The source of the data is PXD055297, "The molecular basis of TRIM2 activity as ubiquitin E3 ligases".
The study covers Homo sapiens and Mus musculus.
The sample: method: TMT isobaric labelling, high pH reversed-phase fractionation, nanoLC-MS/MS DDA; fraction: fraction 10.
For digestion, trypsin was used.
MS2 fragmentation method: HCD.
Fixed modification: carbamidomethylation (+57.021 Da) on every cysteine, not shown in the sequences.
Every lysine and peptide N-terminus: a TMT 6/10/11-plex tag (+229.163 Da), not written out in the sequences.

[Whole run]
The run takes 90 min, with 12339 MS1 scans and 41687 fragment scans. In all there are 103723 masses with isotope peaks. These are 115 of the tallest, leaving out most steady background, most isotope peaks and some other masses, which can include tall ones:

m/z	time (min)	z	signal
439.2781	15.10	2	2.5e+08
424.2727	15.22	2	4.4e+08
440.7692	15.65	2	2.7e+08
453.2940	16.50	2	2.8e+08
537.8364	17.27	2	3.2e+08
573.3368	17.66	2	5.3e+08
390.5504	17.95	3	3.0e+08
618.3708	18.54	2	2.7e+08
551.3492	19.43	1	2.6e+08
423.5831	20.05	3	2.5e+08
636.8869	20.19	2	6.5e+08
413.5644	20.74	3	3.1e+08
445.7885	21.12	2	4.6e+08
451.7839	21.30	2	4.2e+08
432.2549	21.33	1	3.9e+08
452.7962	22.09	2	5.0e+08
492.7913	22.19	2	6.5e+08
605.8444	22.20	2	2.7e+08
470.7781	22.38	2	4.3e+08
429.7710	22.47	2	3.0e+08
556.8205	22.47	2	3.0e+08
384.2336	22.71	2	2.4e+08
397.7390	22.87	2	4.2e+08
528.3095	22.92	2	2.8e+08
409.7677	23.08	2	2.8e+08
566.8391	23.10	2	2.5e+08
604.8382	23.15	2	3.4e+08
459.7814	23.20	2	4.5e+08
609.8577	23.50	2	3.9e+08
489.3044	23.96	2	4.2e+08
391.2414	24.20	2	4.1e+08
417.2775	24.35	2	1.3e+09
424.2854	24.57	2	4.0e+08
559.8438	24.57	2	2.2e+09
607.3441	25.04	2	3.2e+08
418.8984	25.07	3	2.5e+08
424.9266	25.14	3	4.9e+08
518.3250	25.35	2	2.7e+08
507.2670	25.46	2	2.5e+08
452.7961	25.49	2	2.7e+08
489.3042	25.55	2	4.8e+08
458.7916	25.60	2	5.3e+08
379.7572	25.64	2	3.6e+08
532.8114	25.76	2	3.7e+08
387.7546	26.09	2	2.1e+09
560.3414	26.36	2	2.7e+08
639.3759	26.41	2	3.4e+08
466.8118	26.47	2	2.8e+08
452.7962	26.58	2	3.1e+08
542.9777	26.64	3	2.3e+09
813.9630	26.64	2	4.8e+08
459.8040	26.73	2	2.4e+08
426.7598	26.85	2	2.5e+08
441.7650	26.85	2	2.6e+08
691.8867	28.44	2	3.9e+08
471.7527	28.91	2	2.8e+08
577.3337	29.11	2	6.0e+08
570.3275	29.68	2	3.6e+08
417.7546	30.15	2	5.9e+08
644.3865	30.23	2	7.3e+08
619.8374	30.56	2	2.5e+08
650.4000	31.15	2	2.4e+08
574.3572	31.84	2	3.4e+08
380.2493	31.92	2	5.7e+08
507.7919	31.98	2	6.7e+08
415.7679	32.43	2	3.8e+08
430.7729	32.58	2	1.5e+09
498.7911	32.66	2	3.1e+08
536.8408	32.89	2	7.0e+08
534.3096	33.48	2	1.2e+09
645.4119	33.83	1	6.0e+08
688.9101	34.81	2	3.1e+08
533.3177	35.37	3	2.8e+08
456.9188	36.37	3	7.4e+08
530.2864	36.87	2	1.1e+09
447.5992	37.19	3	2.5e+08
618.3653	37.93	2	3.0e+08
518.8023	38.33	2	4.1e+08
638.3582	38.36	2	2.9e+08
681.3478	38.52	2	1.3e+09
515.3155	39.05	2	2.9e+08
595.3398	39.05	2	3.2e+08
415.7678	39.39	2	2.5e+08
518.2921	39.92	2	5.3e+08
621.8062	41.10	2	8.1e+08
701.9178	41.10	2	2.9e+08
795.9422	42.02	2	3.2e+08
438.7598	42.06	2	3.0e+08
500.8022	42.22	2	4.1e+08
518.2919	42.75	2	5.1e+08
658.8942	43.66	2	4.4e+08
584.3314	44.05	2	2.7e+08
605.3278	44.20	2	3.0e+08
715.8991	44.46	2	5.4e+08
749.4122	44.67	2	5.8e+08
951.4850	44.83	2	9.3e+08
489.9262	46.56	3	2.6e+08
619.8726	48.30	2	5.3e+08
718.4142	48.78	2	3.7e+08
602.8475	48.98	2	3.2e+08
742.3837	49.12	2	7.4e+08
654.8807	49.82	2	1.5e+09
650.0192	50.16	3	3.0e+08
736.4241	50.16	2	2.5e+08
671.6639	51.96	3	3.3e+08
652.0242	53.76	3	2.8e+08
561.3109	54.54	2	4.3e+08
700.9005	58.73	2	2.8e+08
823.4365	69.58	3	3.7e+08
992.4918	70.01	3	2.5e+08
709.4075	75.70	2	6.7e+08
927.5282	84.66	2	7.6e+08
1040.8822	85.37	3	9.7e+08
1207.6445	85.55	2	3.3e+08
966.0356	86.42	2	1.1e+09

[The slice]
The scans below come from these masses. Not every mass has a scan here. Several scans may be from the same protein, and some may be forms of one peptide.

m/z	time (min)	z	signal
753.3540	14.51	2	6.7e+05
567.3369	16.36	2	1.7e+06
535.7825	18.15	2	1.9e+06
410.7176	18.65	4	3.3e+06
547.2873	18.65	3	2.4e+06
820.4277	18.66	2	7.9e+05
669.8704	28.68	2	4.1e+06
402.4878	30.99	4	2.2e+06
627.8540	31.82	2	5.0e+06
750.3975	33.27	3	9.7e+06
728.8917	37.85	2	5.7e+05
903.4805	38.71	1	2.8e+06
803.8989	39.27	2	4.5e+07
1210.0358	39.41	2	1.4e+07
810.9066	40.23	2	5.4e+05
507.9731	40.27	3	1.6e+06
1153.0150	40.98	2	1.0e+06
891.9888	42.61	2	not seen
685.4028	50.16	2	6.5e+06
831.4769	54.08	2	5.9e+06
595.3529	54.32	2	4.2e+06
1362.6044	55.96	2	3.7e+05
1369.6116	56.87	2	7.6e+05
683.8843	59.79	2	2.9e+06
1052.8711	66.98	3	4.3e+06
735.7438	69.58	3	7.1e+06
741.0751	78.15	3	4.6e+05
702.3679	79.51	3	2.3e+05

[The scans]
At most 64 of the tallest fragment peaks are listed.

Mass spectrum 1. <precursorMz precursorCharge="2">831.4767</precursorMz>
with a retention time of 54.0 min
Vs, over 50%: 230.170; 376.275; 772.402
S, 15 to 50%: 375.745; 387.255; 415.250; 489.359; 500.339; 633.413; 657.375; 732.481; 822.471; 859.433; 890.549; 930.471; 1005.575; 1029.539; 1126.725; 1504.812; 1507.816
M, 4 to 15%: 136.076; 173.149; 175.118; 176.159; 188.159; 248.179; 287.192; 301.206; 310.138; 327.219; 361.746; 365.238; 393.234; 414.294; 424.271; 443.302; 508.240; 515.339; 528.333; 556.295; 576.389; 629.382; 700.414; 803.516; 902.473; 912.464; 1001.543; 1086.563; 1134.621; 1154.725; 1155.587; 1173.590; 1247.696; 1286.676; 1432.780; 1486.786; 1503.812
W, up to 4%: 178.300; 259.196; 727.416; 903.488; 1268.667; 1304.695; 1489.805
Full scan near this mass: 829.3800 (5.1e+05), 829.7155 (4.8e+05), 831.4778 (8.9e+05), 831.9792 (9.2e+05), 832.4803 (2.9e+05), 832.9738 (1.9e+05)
Interpreted peaks: 230.170 [tag ion], 259.196 [a1], 287.192 [b1], 376.275 [y1], 387.255 [a2], 415.250 [b2], 489.359 [y2], 500.339 [a3], 528.333 [b3], 576.389 [y3], 629.382 [a4], 633.413 [y4], 657.375 [b4], 732.481 [y5], 772.402 [b5], 803.516 [y6], 822.471 [parent-H2O²⁺], 859.433 [b6], 890.549 [y7], 902.473 [a7], 912.464 [b7-H2O], 930.471 [b7], 1001.543 [a8], 1005.575 [y8], 1029.539 [b8], 1086.563 [b9], 1134.621 [y9], 1155.587 [b10-H2O], 1173.590 [b10], 1247.696 [y10], 1268.667 [b11-H2O], 1286.676 [b11]
Candidate: GQLEDSAVGSLK
P(correct): 0.99

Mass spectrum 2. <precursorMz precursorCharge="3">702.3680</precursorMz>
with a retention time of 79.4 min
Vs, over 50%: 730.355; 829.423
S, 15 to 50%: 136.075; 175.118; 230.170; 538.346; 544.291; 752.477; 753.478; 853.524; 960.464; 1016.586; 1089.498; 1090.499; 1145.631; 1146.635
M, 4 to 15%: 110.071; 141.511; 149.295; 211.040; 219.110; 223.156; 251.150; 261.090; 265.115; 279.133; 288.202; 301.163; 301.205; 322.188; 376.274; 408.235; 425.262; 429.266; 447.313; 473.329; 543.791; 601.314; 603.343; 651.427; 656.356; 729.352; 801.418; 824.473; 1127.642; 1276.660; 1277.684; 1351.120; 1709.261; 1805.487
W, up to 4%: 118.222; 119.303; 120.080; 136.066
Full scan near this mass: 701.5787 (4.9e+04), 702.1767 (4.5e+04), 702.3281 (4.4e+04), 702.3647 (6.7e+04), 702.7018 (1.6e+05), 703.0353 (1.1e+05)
Interpreted peaks: 110.071 [immonium H], 136.075 [immonium Y], 175.118 [y1], 223.156 [internal LH-CO], 230.170 [tag ion], 251.150 [internal LH], 261.090 [internal ME], 288.202 [y2], 301.205 [b1], 408.235 [y3-NH3], 425.262 [y3], 429.266 [b2], 538.346 [y4], 544.291 [b3], 601.314 [b4], 651.427 [y5], 730.355 [b5], 752.477 [y6], 829.423 [b6], 853.524 [y7], 960.464 [b7], 1016.586 [y8], 1089.498 [b8], 1090.499 [b8 13C], 1145.631 [y9], 1146.635 [y9 13C], 1276.660 [y10]
Candidate: AQDGEVMEYTTILHLR
P(correct): 0.99

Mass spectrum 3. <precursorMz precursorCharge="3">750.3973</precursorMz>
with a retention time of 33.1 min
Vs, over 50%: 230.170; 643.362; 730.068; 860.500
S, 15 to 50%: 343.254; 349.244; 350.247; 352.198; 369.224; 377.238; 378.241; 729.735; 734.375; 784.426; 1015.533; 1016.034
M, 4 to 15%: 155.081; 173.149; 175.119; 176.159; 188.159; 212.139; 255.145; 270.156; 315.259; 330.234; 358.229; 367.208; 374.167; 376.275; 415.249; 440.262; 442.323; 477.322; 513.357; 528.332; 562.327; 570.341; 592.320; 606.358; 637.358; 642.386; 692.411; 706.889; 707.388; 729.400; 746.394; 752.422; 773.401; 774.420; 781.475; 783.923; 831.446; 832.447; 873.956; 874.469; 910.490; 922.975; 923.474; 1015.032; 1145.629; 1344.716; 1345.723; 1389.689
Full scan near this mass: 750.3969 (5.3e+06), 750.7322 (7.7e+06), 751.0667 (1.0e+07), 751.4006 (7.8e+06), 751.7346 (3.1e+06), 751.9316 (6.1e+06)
Interpreted peaks: none made
Candidate: no confident match

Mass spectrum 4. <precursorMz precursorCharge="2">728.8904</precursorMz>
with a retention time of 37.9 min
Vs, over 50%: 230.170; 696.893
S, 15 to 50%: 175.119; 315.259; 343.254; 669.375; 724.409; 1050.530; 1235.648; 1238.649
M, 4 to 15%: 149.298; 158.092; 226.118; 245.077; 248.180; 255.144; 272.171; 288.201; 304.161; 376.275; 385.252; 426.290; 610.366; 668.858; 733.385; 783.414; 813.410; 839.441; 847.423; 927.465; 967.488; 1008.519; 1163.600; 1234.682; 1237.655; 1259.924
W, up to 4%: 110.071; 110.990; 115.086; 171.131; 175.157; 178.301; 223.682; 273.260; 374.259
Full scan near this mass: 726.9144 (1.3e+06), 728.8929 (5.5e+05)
Interpreted peaks: 158.092 [y1-NH3], 175.119 [y1], 230.170 [tag ion], 255.144 [y2-NH3], 272.171 [y2], 315.259 [a1], 343.254 [b1], 385.252 [y3], 426.290 [b2-CH4SO], 610.366 [y5], 669.375 [b4-CH4SO], 696.893 [parent-CH4SO²⁺], 724.409 [y6], 733.385 [b4], 783.414 [b5-CH4SO], 839.441 [y7], 847.423 [b5], 967.488 [y8], 1050.530 [y9-CH4SO]
Candidate: IM(+15.99)QDNPQLPR
P(correct): 0.99

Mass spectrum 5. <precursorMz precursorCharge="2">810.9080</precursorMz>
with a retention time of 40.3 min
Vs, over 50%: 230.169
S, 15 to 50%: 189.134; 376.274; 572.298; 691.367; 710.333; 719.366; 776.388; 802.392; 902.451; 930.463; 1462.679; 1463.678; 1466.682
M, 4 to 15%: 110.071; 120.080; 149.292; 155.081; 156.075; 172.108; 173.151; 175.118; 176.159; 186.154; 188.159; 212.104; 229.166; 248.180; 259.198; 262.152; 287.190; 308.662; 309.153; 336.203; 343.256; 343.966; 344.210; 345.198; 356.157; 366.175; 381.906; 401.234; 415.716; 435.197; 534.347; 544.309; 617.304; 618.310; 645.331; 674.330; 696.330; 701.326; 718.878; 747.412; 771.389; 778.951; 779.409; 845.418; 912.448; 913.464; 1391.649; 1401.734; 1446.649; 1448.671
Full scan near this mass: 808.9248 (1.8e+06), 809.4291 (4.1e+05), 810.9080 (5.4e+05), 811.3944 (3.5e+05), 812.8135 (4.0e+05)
Interpreted peaks: 120.080 [immonium F], 172.108 [y1-NH3], 189.134 [y1], 212.104 [internal GPG], 230.169 [tag ion], 259.198 [a1], 287.190 [b1], 309.153 [internal GPGP], 336.203 [y2], 344.210 [b2], 356.157 [internal PGSN], 366.175 [y7-NH3²⁺], 401.234 [b3], 572.298 [b5], 674.330 [y6-NH3], 691.367 [a6], 719.366 [b6], 776.388 [b7], 802.392 [parent-NH3²⁺], 845.418 [y8], 902.451 [y9], 912.448 [b9-H2O], 930.463 [b9]
Candidate: GGGGNFGPGPGSNFR(+14.02)
P(correct): 0.90

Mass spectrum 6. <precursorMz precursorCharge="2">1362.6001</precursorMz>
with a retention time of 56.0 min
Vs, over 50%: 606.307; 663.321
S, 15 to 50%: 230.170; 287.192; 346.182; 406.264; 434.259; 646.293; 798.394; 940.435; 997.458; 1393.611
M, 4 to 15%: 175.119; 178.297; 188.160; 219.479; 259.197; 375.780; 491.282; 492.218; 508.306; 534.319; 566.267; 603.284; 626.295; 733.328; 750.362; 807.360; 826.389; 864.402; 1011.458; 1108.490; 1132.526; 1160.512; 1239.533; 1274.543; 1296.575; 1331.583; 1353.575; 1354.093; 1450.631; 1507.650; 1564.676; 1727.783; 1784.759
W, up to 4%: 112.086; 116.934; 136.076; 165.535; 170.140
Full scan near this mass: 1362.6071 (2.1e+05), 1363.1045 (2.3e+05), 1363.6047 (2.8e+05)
Interpreted peaks: 112.086 [immonium R-NH3], 136.076 [immonium Y], 175.119 [y1], 230.170 [tag ion], 259.197 [a1], 287.192 [b1], 346.182 [y4], 406.264 [a2], 434.259 [b2], 491.282 [b3], 492.218 [y5-NH3], 566.267 [y6], 606.307 [b4], 646.293 [y7-NH3], 663.321 [b5], 733.328 [y8-NH3], 750.362 [y8], 798.394 [a6], 807.360 [y9], 826.389 [b6], 864.402 [y10], 940.435 [b7], 997.458 [b8], 1011.458 [y11], 1108.490 [y12-NH3], 1132.526 [a9], 1160.512 [b9], 1239.533 [y14], 1274.543 [b11], 1296.575 [y15], 1331.583 [b12], 1353.575 [parent-H2O²⁺], 1354.093 [parent-NH3²⁺], 1393.611 [y16], 1450.631 [y17], 1507.650 [y18], 1564.676 [y19], 1727.783 [y20], 1784.759 [y21]
Candidate: GFGDGYNGYGGGPGGGNFGGSPGYGGGR
P(correct): 0.99

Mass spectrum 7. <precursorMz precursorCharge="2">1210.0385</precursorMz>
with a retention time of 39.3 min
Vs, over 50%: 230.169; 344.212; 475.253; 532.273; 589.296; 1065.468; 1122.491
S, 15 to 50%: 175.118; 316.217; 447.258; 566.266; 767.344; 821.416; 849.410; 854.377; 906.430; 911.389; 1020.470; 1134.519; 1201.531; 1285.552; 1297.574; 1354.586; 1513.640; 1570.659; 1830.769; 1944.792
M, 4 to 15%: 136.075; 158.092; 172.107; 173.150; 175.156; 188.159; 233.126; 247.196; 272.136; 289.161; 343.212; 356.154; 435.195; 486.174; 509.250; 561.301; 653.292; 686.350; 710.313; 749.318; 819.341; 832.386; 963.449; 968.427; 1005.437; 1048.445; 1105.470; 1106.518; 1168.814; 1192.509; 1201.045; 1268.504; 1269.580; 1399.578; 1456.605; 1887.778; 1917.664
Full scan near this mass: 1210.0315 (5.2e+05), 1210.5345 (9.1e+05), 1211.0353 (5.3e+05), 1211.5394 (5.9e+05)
Interpreted peaks: 136.075 [immonium Y], 158.092 [y1-NH3], 175.118 [y1], 230.169 [tag ion], 272.136 [y3-NH3], 289.161 [y3], 316.217 [a1], 344.212 [b1], 356.154 [internal PGGSG], 435.195 [y4-NH3], 447.258 [a2], 475.253 [b2], 509.250 [y5], 532.273 [b3], 561.301 [a4], 566.266 [y6], 589.296 [b4], 653.292 [y7], 686.350 [b5], 710.313 [y8], 749.318 [y9-H2O], 767.344 [y9], 821.416 [a6], 832.386 [b6-NH3], 849.410 [b6], 854.377 [y10], 906.430 [b7], 911.389 [y11], 963.449 [b8], 968.427 [y12], 1020.470 [b9], 1048.445 [y13-NH3], 1065.468 [y13], 1105.470 [y14-NH3], 1106.518 [a10], 1122.491 [y14], 1134.519 [b10], 1201.045 [parent-H2O²⁺], 1201.531 [parent-NH3²⁺], 1268.504 [y15-NH3], 1269.580 [a11], 1285.552 [y15], 1297.574 [b11], 1354.586 [b12], 1399.578 [y16], 1456.605 [y17], 1513.640 [y18], 1570.659 [y19], 1830.769 [y21], 1887.778 [y22], 1944.792 [y23]
Candidate: NMGGPYGGGNYGPGGSGGSGGYGGR
P(correct): 0.99

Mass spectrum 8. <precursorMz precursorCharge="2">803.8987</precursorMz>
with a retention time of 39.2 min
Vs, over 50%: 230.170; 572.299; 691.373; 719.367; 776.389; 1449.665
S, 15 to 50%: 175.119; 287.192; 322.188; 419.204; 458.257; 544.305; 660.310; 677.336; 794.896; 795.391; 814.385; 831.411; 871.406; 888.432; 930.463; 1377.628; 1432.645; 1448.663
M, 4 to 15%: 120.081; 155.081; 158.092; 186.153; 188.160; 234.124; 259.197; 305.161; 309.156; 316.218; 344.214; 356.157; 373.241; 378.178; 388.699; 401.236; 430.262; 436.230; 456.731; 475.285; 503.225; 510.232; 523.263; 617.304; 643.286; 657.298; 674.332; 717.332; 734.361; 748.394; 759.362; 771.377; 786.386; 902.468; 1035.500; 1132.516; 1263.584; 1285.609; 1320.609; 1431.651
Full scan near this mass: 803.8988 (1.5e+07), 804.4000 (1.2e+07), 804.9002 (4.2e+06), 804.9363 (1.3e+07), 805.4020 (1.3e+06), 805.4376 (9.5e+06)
Compared with scan 5, the neutral mass is about 14.02 Da lighter. Recurring here: that scan's b1, b2, b3, b5, b6, b7 and b9. Moved by the same mass: scan 5's y1 to 175.119, y2 to 322.188, y8 to 831.411, y9 to 888.432.
Interpreted peaks: 120.081 [immonium F], 155.081 [internal GP], 158.092 [y1-NH3], 175.119 [y1], 230.170 [tag ion], 259.197 [a1], 287.192 [b1], 305.161 [y2-NH3], 309.156 [internal GPGP], 316.218 [a2], 322.188 [y2], 344.214 [b2], 356.157 [internal PGSN], 373.241 [a3], 401.236 [b3], 419.204 [y3-NH3], 430.262 [a4], 436.230 [y3], 458.257 [b4], 503.225 [internal PGSNF], 510.232 [internal PGPGSN], 523.263 [y4], 544.305 [a5], 572.299 [b5], 660.310 [y6-NH3], 677.336 [y6], 691.373 [a6], 717.332 [y7-NH3], 719.367 [b6], 734.361 [y7], 748.394 [a7], 759.362 [b7-NH3], 776.389 [b7], 794.896 [parent-H2O²⁺], 795.391 [parent-NH3²⁺], 814.385 [y8-NH3], 831.411 [y8], 871.406 [y9-NH3], 888.432 [y9], 902.468 [a9], 930.463 [b9], 1035.500 [y10], 1132.516 [y11-NH3], 1263.584 [y13], 1285.609 [b13], 1320.609 [y14]
Candidate: GGGGNFGPGPGSNFR
P(correct): 0.99

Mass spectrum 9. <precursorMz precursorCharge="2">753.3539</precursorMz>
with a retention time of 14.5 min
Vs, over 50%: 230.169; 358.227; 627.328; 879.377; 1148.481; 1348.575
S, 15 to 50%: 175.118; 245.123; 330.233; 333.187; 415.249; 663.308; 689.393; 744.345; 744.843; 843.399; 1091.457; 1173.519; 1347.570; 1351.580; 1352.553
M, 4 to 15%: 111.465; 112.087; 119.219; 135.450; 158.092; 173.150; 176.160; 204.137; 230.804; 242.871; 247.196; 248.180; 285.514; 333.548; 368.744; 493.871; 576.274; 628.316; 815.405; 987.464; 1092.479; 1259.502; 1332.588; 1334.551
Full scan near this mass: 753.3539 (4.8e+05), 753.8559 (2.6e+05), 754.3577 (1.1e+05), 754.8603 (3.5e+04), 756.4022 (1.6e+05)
Interpreted peaks: 112.087 [immonium R-NH3], 158.092 [y1-NH3], 175.118 [y1], 230.169 [tag ion], 245.123 [y2-NH3], 330.233 [a1], 333.187 [y3], 358.227 [b1], 415.249 [b2], 576.274 [y6], 627.328 [b4], 663.308 [y7], 744.345 [parent-H2O²⁺], 744.843 [parent-NH3²⁺], 815.405 [a6], 843.399 [b6], 879.377 [y9], 987.464 [b8], 1091.457 [y11], 1148.481 [y12], 1173.519 [b10]
Candidate: QGPDSESGGEASR
P(correct): 0.99

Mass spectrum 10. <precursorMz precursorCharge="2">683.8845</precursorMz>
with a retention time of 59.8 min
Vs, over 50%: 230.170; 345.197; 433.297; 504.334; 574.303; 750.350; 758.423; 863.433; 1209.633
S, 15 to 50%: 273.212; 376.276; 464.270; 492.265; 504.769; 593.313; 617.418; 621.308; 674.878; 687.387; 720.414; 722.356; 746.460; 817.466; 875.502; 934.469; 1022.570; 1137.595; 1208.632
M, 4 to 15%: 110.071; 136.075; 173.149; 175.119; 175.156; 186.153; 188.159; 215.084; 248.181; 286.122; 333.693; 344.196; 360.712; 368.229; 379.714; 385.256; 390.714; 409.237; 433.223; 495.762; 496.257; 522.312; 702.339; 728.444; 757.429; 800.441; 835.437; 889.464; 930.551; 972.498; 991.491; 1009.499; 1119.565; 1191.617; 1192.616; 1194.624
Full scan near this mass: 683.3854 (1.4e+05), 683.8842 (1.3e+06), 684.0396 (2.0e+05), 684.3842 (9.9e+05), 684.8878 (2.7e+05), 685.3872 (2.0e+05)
Interpreted peaks: 230.170 [tag ion], 345.197 [b1], 376.276 [y1], 433.297 [y2], 464.270 [a2], 492.265 [b2], 504.334 [y3], 593.313 [a3], 617.418 [y4], 621.308 [b3], 674.878 [parent-H2O²⁺], 722.356 [a4], 728.444 [y5-H2O], 746.460 [y5], 750.350 [b4], 835.437 [a5], 863.433 [b5], 875.502 [y6], 934.469 [b6], 991.491 [b7], 1022.570 [y7]
Candidate: DFEELAGK
P(correct): 0.99
Another precursor seems to contribute: AASDIAMTELPPTHPIR (3+, m/z 683.70): 175.119 [y1], 385.256 [y3], 522.312 [y4], 574.303 [b4], 687.387 [b5], 720.414 [y6], 758.423 [b6], 817.466 [y7], 889.464 [b7], 930.551 [y8]

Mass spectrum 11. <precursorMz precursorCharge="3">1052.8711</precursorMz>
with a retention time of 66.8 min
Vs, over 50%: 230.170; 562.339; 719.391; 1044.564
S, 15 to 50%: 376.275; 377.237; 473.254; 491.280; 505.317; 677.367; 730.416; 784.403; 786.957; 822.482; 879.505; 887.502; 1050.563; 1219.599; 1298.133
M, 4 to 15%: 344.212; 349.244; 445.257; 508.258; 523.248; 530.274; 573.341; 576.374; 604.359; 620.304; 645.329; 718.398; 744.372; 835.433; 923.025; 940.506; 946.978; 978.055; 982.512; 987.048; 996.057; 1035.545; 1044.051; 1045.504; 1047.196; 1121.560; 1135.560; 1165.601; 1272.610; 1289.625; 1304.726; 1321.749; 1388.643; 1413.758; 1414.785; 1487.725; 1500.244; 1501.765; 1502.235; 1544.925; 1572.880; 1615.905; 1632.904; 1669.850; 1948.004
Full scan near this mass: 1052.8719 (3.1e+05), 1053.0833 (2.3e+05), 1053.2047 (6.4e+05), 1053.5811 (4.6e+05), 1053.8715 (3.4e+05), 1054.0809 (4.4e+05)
Interpreted peaks: 230.170 [tag ion], 349.244 [a1], 376.275 [y1], 377.237 [b1], 491.280 [b2], 505.317 [y2], 523.248 [internal PPNVD], 562.339 [y3], 576.374 [a3], 604.359 [b3], 620.304 [internal PPPNVD], 645.329 [b9²⁺], 677.367 [y4], 719.391 [b4], 744.372 [b11²⁺], 835.433 [y13²⁺], 887.502 [y6], 946.978 [b15²⁺], 1045.504 [b17-NH3²⁺], 1047.196 [parent-NH3³⁺], 1050.563 [y7], 1135.560 [b18²⁺], 1165.601 [y8], 1219.599 [y20²⁺], 1272.610 [b9-NH3], 1289.625 [b9], 1298.133 [b21²⁺], 1487.725 [b11], 1669.850 [y13]
Candidate: FNIDGNNERPTPPPNVDYPLDGEK
P(correct): 0.99

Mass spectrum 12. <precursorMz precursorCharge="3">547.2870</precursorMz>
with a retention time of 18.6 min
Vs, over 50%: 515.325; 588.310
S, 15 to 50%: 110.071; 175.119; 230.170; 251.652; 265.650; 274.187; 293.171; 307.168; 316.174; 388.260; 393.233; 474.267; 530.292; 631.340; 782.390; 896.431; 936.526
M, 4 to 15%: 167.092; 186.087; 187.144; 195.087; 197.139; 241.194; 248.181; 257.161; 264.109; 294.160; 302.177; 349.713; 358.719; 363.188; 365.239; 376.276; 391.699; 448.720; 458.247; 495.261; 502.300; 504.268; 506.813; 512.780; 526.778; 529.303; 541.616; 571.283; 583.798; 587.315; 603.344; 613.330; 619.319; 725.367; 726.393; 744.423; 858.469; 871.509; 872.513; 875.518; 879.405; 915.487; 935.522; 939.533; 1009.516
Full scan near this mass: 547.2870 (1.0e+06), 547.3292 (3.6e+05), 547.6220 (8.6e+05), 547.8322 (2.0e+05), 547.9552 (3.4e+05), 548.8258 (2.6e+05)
Interpreted peaks: 110.071 [immonium H], 167.092 [internal GH-CO], 175.119 [y1], 186.087 [internal NA], 195.087 [internal GH], 230.170 [tag ion], 257.161 [y2-NH3], 265.650 [b2²⁺], 274.187 [y2], 307.168 [b3-H2O²⁺], 316.174 [b3²⁺], 363.188 [y6²⁺], 365.239 [a1], 391.699 [y7²⁺], 393.233 [b1], 448.720 [y8²⁺], 458.247 [b6²⁺], 474.267 [y4], 502.300 [a2], 526.778 [b7²⁺], 530.292 [b2], 541.616 [parent-NH3³⁺], 571.283 [y5-NH3], 583.798 [b8²⁺], 588.310 [y5], 603.344 [a3], 613.330 [b3-H2O], 619.319 [b9²⁺], 631.340 [b3], 725.367 [y6], 744.423 [b4], 782.390 [y7], 858.469 [b5], 879.405 [y8-NH3], 896.431 [y8], 915.487 [b6], 1009.516 [y9]
Candidate: YHTINGHNAEVR
P(correct): 0.99

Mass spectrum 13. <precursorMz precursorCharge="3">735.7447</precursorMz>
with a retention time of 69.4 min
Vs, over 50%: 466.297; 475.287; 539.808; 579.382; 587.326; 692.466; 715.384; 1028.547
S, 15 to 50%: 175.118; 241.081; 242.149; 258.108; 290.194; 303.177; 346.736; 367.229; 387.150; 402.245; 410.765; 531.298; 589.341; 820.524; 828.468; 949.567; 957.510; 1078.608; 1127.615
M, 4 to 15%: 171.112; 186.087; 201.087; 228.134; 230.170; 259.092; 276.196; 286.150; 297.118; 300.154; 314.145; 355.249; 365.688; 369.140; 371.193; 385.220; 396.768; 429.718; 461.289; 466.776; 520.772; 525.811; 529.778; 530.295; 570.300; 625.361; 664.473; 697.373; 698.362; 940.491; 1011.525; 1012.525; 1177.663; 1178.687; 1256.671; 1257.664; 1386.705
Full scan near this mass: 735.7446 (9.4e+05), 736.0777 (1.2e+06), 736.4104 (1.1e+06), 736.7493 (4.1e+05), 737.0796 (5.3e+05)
Interpreted peaks: 171.112 [internal VA], 175.118 [y1], 186.087 [internal QG], 201.087 [internal AE], 228.134 [internal QV], 230.170 [tag ion], 241.081 [internal EE-H2O], 242.149 [internal LQ], 258.108 [internal QE], 259.092 [internal EE], 286.150 [y2-NH3], 290.194 [b3²⁺], 300.154 [internal EVA], 303.177 [y2], 314.145 [internal QGQ], 346.736 [b4²⁺], 367.229 [b1], 369.140 [internal QEE-H2O], 371.193 [internal LQE], 385.220 [y3-NH3], 387.150 [internal QEE], 402.245 [y3], 410.765 [b5²⁺], 466.297 [b2], 466.776 [b6-NH3²⁺], 475.287 [b6²⁺], 531.298 [b7-NH3²⁺], 539.808 [b7²⁺], 570.300 [y5-NH3], 579.382 [b3], 587.326 [y5], 589.341 [b8²⁺], 664.473 [a4], 692.466 [b4], 698.362 [y6-NH3], 715.384 [y6], 820.524 [b5], 828.468 [y7], 940.491 [y8-NH3], 949.567 [b6], 957.510 [y8], 1011.525 [y9-NH3], 1012.525 [y9-NH3 13C], 1028.547 [y9], 1078.608 [b7], 1127.615 [y10]
Candidate: HVLLQEEVAELQGQVQR
P(correct): 0.99

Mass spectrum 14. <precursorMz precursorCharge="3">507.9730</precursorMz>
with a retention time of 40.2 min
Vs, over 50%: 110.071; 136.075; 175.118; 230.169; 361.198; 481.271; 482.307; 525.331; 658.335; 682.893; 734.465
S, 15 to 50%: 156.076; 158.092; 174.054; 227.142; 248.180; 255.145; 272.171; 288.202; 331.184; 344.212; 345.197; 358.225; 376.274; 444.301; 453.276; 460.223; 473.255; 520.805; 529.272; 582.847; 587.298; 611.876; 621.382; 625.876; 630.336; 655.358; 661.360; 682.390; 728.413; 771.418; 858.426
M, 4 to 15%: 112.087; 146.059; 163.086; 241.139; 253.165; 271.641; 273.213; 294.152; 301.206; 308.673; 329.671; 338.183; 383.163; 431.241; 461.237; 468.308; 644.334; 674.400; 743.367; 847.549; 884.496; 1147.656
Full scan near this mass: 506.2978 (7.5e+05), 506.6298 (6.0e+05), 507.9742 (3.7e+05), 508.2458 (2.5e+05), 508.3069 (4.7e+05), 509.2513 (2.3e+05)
Interpreted peaks: 112.087 [immonium R-NH3], 158.092 [y1-NH3], 175.118 [y1], 230.169 [tag ion], 255.145 [y2-NH3], 272.171 [y2], 358.225 [b1], 468.308 [y8²⁺], 473.255 [b2], 482.307 [y4], 520.805 [b7²⁺], 525.331 [y9²⁺], 582.847 [y10²⁺], 587.298 [b3], 621.382 [y5-NH3], 625.876 [b9²⁺], 630.336 [a4], 658.335 [b4], 674.400 [b10²⁺], 734.465 [y6-NH3], 771.418 [b5], 847.549 [y7-NH3], 884.496 [b6], 1147.656 [y10-NH3]
Candidate: QDNAIIRPLPR
P(correct): 0.99

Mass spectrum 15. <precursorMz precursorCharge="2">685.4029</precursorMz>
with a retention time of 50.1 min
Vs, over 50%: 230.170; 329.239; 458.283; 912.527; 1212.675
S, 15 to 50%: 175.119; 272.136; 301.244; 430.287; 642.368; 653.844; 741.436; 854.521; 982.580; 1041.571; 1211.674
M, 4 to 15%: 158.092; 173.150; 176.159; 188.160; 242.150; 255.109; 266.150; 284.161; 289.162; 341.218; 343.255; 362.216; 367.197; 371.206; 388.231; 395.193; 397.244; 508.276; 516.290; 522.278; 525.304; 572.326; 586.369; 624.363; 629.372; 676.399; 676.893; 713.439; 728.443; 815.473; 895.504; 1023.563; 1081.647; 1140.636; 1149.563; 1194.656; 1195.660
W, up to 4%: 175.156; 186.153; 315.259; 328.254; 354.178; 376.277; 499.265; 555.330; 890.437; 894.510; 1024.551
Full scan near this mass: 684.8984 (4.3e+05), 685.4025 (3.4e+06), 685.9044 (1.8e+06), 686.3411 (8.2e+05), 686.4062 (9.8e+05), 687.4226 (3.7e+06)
Interpreted peaks: 158.092 [y1-NH3], 175.119 [y1], 230.170 [tag ion], 242.150 [internal LQ], 266.150 [internal PSV-H2O], 272.136 [y2-NH3], 284.161 [internal PSV], 289.162 [y2], 301.244 [a1], 329.239 [b1], 341.218 [internal VLQ], 371.206 [y3-NH3], 388.231 [y3], 397.244 [internal PSVL], 430.287 [a2], 458.283 [b2], 499.265 [y4-NH3], 516.290 [y4], 525.304 [internal PSVLQ], 555.330 [b3], 624.363 [b4-H2O], 629.372 [y5], 642.368 [b4], 676.399 [parent-H2O²⁺], 676.893 [parent-NH3²⁺], 713.439 [a5], 728.443 [y6], 741.436 [b5], 815.473 [y7], 854.521 [b6], 894.510 [y8-H2O], 895.504 [y8-NH3], 912.527 [y8], 982.580 [b7], 1023.563 [y9-H2O], 1024.551 [y9-NH3], 1041.571 [y9], 1081.647 [b8]
Candidate: VEPSVLQVNR
P(correct): 0.99

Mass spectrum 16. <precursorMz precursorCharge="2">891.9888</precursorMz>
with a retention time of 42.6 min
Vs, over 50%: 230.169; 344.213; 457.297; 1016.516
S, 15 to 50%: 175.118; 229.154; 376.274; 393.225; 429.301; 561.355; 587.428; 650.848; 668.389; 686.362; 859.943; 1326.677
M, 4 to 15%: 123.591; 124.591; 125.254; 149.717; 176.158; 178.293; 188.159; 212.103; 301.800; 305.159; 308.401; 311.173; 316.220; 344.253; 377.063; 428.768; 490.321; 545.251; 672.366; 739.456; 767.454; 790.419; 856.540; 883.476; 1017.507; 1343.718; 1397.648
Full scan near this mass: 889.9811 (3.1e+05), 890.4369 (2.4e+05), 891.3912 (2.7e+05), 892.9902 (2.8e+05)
Interpreted peaks: 212.103 [internal PN], 230.169 [tag ion], 311.173 [internal PNV], 316.220 [a1], 344.213 [b1], 376.274 [y1], 429.301 [a2], 457.297 [b2], 490.321 [y2], 561.355 [y3], 668.389 [b4], 767.454 [b5], 790.419 [y5], 883.476 [parent-NH3²⁺], 1016.516 [y7], 1326.677 [y10]
Candidate: NIPNVPENDANK
P(correct): 0.99

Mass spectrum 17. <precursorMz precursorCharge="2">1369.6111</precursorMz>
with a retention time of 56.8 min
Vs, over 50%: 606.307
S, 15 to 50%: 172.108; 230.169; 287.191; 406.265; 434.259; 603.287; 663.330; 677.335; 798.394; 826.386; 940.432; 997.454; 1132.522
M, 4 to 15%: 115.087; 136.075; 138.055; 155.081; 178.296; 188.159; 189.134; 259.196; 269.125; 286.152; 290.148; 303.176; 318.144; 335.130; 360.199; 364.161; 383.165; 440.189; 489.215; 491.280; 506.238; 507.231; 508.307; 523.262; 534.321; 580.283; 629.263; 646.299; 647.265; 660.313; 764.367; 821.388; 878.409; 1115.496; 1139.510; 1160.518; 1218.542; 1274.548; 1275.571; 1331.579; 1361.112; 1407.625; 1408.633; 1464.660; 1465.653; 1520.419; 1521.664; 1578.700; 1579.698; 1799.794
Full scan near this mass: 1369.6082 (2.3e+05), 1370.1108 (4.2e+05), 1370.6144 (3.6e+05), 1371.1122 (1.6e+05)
Against scan 6, the neutral mass is about 14.02 Da heavier. Recurring here: scan 6's b4, b5, b6, b7, b8, b9, b11 and b12. Shifted by that mass: that scan's y1 to 189.134, y4 to 360.199, y6 to 580.283, y8 to 764.367, y9 to 821.388.
Interpreted peaks: 136.075 [immonium Y], 155.081 [internal GP], 172.108 [y1-NH3], 189.134 [y1], 230.169 [tag ion], 259.196 [a1], 269.125 [internal GGGP], 286.152 [y3-NH3], 287.191 [b1], 303.176 [y3], 318.144 [internal PGY], 360.199 [y4], 383.165 [internal PGGGN], 406.265 [a2], 434.259 [b2], 491.280 [b3], 506.238 [y5-NH3], 523.262 [y5], 580.283 [y6], 606.307 [b4], 660.313 [y7-NH3], 663.330 [b5], 677.335 [y7], 764.367 [y8], 798.394 [a6], 821.388 [y9], 826.386 [b6], 878.409 [y10], 940.432 [b7], 997.454 [b8], 1132.522 [a9], 1139.510 [y12], 1160.518 [b9], 1274.548 [b11], 1331.579 [b12], 1407.625 [y16], 1408.633 [y16 13C], 1464.660 [y17], 1465.653 [y17 13C], 1521.664 [y18], 1578.700 [y19]
Candidate: GFGDGYNGYGGGPGGGNFGGSPGYGGGR(+14.02)
P(correct): 0.90

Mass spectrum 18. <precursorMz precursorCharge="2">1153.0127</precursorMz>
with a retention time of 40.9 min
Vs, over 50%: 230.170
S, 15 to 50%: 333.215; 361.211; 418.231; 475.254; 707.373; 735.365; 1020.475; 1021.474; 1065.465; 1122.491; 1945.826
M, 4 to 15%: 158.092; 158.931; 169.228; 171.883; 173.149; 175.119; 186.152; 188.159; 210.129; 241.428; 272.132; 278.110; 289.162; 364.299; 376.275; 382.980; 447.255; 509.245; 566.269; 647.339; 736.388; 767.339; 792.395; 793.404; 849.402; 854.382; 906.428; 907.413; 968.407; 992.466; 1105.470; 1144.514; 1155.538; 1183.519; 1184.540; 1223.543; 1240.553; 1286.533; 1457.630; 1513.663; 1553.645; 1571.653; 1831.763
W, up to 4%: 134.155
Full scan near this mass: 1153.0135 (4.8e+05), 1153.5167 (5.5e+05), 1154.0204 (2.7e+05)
Compared with scan 7, the neutral mass is about 114.05 Da lighter. The peaks in common include scan 7's y5, y6, y9, y10, y12, y13, y14 and y18. Shifted by that mass: scan 7's b2 to 361.211 (b1 here), b3 to 418.231 (b2 here), b4 to 475.254 (b3 here), b6 to 735.365 (b5 here), b7 to 792.395 (b6 here).
Interpreted peaks: 158.092 [y1-NH3], 175.119 [y1], 230.170 [tag ion], 272.132 [y3-NH3], 289.162 [y3], 333.215 [a1], 361.211 [b1], 418.231 [b2], 447.255 [a3], 475.254 [b3], 509.245 [y5], 566.269 [y6], 707.373 [a5], 735.365 [b5], 767.339 [y9], 792.395 [b6], 849.402 [b7], 854.382 [y10], 906.428 [b8], 968.407 [y12], 1020.475 [b9], 1021.474 [b9 13C], 1065.465 [y13], 1105.470 [y14-NH3], 1122.491 [y14], 1144.514 [parent-NH3²⁺], 1155.538 [a10], 1183.519 [b10], 1223.543 [b11-NH3], 1240.553 [b11], 1513.663 [y18], 1553.645 [y19-NH3]
Candidate: MGGPYGGGNYGPGGSGGSGGYGGR
P(correct): 0.99

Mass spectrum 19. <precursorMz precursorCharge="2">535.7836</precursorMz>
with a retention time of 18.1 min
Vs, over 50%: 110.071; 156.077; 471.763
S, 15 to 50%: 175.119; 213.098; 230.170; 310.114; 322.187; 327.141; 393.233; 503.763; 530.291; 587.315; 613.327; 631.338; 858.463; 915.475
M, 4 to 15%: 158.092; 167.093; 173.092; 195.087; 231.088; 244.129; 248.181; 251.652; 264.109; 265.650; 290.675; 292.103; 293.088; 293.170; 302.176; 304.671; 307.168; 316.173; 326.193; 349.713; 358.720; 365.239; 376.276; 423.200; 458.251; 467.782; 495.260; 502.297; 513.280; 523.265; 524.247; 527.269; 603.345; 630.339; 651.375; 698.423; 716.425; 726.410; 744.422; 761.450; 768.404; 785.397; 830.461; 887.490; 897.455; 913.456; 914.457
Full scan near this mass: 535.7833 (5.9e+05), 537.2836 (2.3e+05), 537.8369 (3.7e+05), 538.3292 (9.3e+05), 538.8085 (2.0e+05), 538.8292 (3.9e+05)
Compared with scan 12, the neutral mass is about 569.29 Da lighter. Shared peaks include that scan's b1, b2, b3, b4, b5 and b6²⁺. Moved by the same mass: scan 12's y6 to 156.077 (y1 here), y7 to 213.098 (y2 here), y8 to 327.141 (y3 here).
Interpreted peaks: 110.071 [immonium H], 156.077 [y1], 195.087 [y2-H2O], 213.098 [y2], 230.170 [tag ion], 310.114 [y3-NH3], 327.141 [y3], 365.239 [a1], 393.233 [b1], 423.200 [y4-NH3], 458.251 [b6²⁺], 502.297 [a2], 523.265 [y5-H2O], 524.247 [y5-NH3], 527.269 [parent-NH3²⁺], 530.291 [b2], 603.345 [a3], 613.327 [b3-H2O], 631.338 [b3], 716.425 [a4], 726.410 [b4-H2O], 744.422 [b4], 858.463 [b5]
Candidate: YHTINGH
P(correct): 0.99

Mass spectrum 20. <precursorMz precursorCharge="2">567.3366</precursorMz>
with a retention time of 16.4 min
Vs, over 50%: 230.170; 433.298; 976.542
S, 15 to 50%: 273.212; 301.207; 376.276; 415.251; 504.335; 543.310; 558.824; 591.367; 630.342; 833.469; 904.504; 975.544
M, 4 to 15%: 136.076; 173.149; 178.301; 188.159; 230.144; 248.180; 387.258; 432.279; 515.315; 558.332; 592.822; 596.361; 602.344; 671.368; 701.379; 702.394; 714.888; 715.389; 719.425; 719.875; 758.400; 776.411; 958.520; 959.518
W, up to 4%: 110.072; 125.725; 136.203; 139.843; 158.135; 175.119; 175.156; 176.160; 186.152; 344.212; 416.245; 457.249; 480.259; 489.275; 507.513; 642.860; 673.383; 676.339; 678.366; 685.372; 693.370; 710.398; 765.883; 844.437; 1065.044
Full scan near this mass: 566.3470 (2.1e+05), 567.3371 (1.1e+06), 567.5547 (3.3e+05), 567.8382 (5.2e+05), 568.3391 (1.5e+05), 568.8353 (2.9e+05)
Interpreted peaks: 230.170 [tag ion], 273.212 [a1], 301.207 [b1], 376.276 [y1], 387.258 [a2], 415.251 [b2], 433.298 [y2], 504.335 [y3], 515.315 [a3], 543.310 [b3], 558.332 [parent-H2O²⁺], 558.824 [parent-NH3²⁺], 591.367 [y4], 602.344 [a4], 630.342 [b4], 673.383 [a5], 701.379 [b5], 702.394 [y5-NH3], 719.425 [y5], 758.400 [b6], 833.469 [y6]
Candidate: ANQSAGK
P(correct): 0.99

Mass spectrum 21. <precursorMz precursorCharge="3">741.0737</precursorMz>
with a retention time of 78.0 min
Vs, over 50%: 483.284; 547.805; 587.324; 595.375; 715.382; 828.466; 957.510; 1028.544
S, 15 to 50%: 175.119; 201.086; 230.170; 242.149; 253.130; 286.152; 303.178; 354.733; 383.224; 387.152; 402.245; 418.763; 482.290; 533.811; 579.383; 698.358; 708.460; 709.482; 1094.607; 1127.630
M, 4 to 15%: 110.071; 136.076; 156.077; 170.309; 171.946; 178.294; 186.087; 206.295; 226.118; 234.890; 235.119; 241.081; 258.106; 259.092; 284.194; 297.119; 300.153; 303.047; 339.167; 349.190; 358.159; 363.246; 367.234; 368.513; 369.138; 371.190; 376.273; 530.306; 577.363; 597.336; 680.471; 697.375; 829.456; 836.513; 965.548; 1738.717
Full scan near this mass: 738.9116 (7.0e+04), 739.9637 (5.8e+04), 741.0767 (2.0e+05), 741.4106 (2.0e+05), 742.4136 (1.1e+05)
Compared with scan 13, the neutral mass is about 15.99 Da heavier. Recurring here: that scan's y1, y2, y3, y5, y6, y7, y8 and y9. Moved by the same mass, divided by the ion's charge: scan 13's b1 to 383.224, b2 to 482.290, b3 to 595.375, b4 to 708.460, b4²⁺ to 354.733.
Interpreted peaks: 110.071 [immonium H], 175.119 [y1], 186.087 [internal QG], 201.086 [internal AE], 230.170 [tag ion], 241.081 [internal EE-H2O], 242.149 [internal LQ], 258.106 [internal QE], 259.092 [internal EE], 286.152 [y2-NH3], 300.153 [internal EVA], 303.178 [y2], 354.733 [b4²⁺], 358.159 [internal EEV], 369.138 [internal QEE-H2O], 371.190 [internal LQE], 383.224 [b1], 387.152 [internal QEE], 402.245 [y3], 418.763 [b5²⁺], 482.290 [b2], 483.284 [b6²⁺], 530.306 [y4], 547.805 [b7²⁺], 577.363 [b3-H2O], 587.324 [y5], 595.375 [b3], 597.336 [b8²⁺], 697.375 [b10²⁺], 698.358 [y6-NH3], 708.460 [b4], 715.382 [y6], 828.466 [y7], 836.513 [b5], 957.510 [y8], 1028.544 [y9], 1094.607 [b7]
Candidate: H(+15.99)VLLQEEVAELQGQVQR
P(correct): 0.75
Other possibilities: something unlisted 0.25

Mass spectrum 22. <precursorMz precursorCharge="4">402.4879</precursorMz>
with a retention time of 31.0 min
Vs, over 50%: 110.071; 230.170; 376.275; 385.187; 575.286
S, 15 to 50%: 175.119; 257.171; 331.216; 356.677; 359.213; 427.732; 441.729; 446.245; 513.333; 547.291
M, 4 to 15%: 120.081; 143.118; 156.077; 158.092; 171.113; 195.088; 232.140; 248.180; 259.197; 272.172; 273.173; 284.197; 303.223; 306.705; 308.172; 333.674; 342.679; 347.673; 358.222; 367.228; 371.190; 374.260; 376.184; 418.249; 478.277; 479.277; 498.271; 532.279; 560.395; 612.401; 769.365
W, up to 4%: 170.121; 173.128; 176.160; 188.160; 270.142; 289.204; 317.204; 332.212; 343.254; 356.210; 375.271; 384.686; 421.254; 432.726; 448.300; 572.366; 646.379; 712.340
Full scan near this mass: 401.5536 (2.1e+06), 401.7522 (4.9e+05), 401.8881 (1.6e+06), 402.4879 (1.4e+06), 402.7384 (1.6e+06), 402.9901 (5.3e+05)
Interpreted peaks: 110.071 [immonium H], 143.118 [internal GL-CO], 171.113 [internal GL], 195.088 [internal HG], 230.170 [tag ion], 257.171 [y2²⁺], 284.197 [internal GLL], 306.705 [y3²⁺], 308.172 [internal HGL], 331.216 [a1], 347.673 [b4-H2O²⁺], 356.677 [b4²⁺], 359.213 [b1], 376.184 [b5-H2O²⁺], 376.275 [y1], 385.187 [b5²⁺], 418.249 [a2], 421.254 [internal HGLL], 432.726 [b6-H2O²⁺], 441.729 [b6²⁺], 446.245 [b2], 448.300 [y6²⁺], 498.271 [b7²⁺], 513.333 [y2], 547.291 [a3], 575.286 [b3], 612.401 [y3], 712.340 [b4], 769.365 [b5]
Candidate: ESEHGLLVHK
P(correct): 0.99

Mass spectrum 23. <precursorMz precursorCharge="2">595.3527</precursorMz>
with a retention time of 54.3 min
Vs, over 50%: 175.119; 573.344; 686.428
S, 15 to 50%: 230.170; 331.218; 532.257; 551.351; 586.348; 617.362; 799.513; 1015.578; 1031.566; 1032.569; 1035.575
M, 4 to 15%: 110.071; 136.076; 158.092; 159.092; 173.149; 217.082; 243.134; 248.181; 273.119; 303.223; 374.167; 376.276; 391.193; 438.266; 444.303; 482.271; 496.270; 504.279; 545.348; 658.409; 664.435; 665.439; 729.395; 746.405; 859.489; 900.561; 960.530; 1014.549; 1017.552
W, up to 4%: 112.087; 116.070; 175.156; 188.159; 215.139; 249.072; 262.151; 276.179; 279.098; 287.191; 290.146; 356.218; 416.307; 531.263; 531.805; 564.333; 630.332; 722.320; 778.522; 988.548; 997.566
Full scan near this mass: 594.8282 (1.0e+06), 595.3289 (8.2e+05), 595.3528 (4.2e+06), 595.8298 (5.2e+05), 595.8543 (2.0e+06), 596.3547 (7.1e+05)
Interpreted peaks: 112.087 [immonium R-NH3], 158.092 [y1-NH3], 175.119 [y1], 215.139 [internal IT], 217.082 [internal TD], 230.170 [tag ion], 243.134 [internal IE], 273.119 [y2-NH3], 290.146 [y2], 303.223 [a1], 331.218 [b1], 356.218 [internal IEI], 374.167 [y3-NH3], 391.193 [y3], 416.307 [a2], 444.303 [b2], 504.279 [y4], 545.348 [a3], 573.344 [b3], 586.348 [parent-H2O²⁺], 617.362 [y5], 686.428 [b4], 746.405 [y6], 799.513 [b5], 859.489 [y7], 900.561 [b6]
Candidate: TIEIITDR
P(correct): 0.99

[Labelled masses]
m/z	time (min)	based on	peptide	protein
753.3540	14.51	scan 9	QGPDSESGGEASR	Trim24
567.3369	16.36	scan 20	ANQSAGK	Thumpd3 (or a close relative)
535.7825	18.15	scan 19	YHTINGH	Hnrnpa2b1 (or a close relative)
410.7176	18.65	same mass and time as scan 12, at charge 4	YHTINGHNAEVR	Hnrnpa2b1
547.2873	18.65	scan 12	YHTINGHNAEVR	Hnrnpa2b1
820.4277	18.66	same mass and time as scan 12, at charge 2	YHTINGHNAEVR	Hnrnpa2b1
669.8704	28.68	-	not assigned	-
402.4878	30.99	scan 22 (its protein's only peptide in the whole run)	ESEHGLLVHK	Bfar (rests on one peptide)
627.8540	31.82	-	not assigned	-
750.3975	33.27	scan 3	not assigned	-
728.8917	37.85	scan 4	IM(+15.99)QDNPQLPR	Dnajc13
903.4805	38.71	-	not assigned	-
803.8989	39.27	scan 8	GGGGNFGPGPGSNFR	Hnrnpa2b1
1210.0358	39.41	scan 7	NMGGPYGGGNYGPGGSGGSGGYGGR	Hnrnpa2b1
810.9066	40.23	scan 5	GGGGNFGPGPGSNFR(+14.02)	Hnrnpa2b1
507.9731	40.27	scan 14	QDNAIIRPLPR	Dnajc13
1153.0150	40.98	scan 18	MGGPYGGGNYGPGGSGGSGGYGGR	Hnrnpa2b1
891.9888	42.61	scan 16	NIPNVPENDANK	Golm2
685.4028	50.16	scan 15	VEPSVLQVNR	Snx16
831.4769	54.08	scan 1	GQLEDSAVGSLK	Snx16
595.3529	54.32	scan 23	TIEIITDR	Hnrnpa2b1
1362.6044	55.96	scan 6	GFGDGYNGYGGGPGGGNFGGSPGYGGGR	Hnrnpa2b1
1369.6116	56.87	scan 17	GFGDGYNGYGGGPGGGNFGGSPGYGGGR(+14.02)	Hnrnpa2b1
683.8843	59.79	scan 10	DFEELAGK	Thumpd3
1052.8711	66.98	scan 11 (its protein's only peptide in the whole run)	FNIDGNNERPTPPPNVDYPLDGEK	Actr10 (rests on one peptide)
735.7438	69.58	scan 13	HVLLQEEVAELQGQVQR	Golm2
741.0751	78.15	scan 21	H(+15.99)VLLQEEVAELQGQVQR (uncertain)	Golm2, if the peptide is right
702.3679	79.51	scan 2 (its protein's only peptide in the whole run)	AQDGEVMEYTTILHLR	Lrig1 (rests on one peptide)

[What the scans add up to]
- Scans 1 and 15: 2 peptides of Sorting nexin-16 (Snx16, Q8C080). These scans cover residues 42-53 and 296-305 of its 344 residues.
- Scans 4 and 14: 2 peptides of DnaJ heat shock protein family (Hsp40) member C13 (Dnajc13, D4AFX7). These scans cover residues 1068-1078 and 1114-1123 of its 2248 residues.
- Scans 5, 6, 7, 8, 12, 17, 18, 19 and 23: 7 peptides of Heterogeneous nuclear ribonucleoproteins A2/B1 (Hnrnpa2b1, O88569). These scans cover residues 140-147, 174-185, 214-228, 239-266 and 326-350 of its 353 residues. 1 of the peptides could also come from a close relative.
- Scans 10 and 20: 2 peptides of tRNA (guanine(6)-N(2))-methyltransferase THUMP3 (Thumpd3, P97770). These scans cover residues 118-125 and 151-157 of its 505 residues. 1 of the peptides could also come from a close relative.
- Scans 13 and 16: 2 peptides of Protein GOLM2 (Golm2, Q6P2L7). These scans cover residues 39-55 and 215-226 of its 435 residues. Scan 21 may belong here too.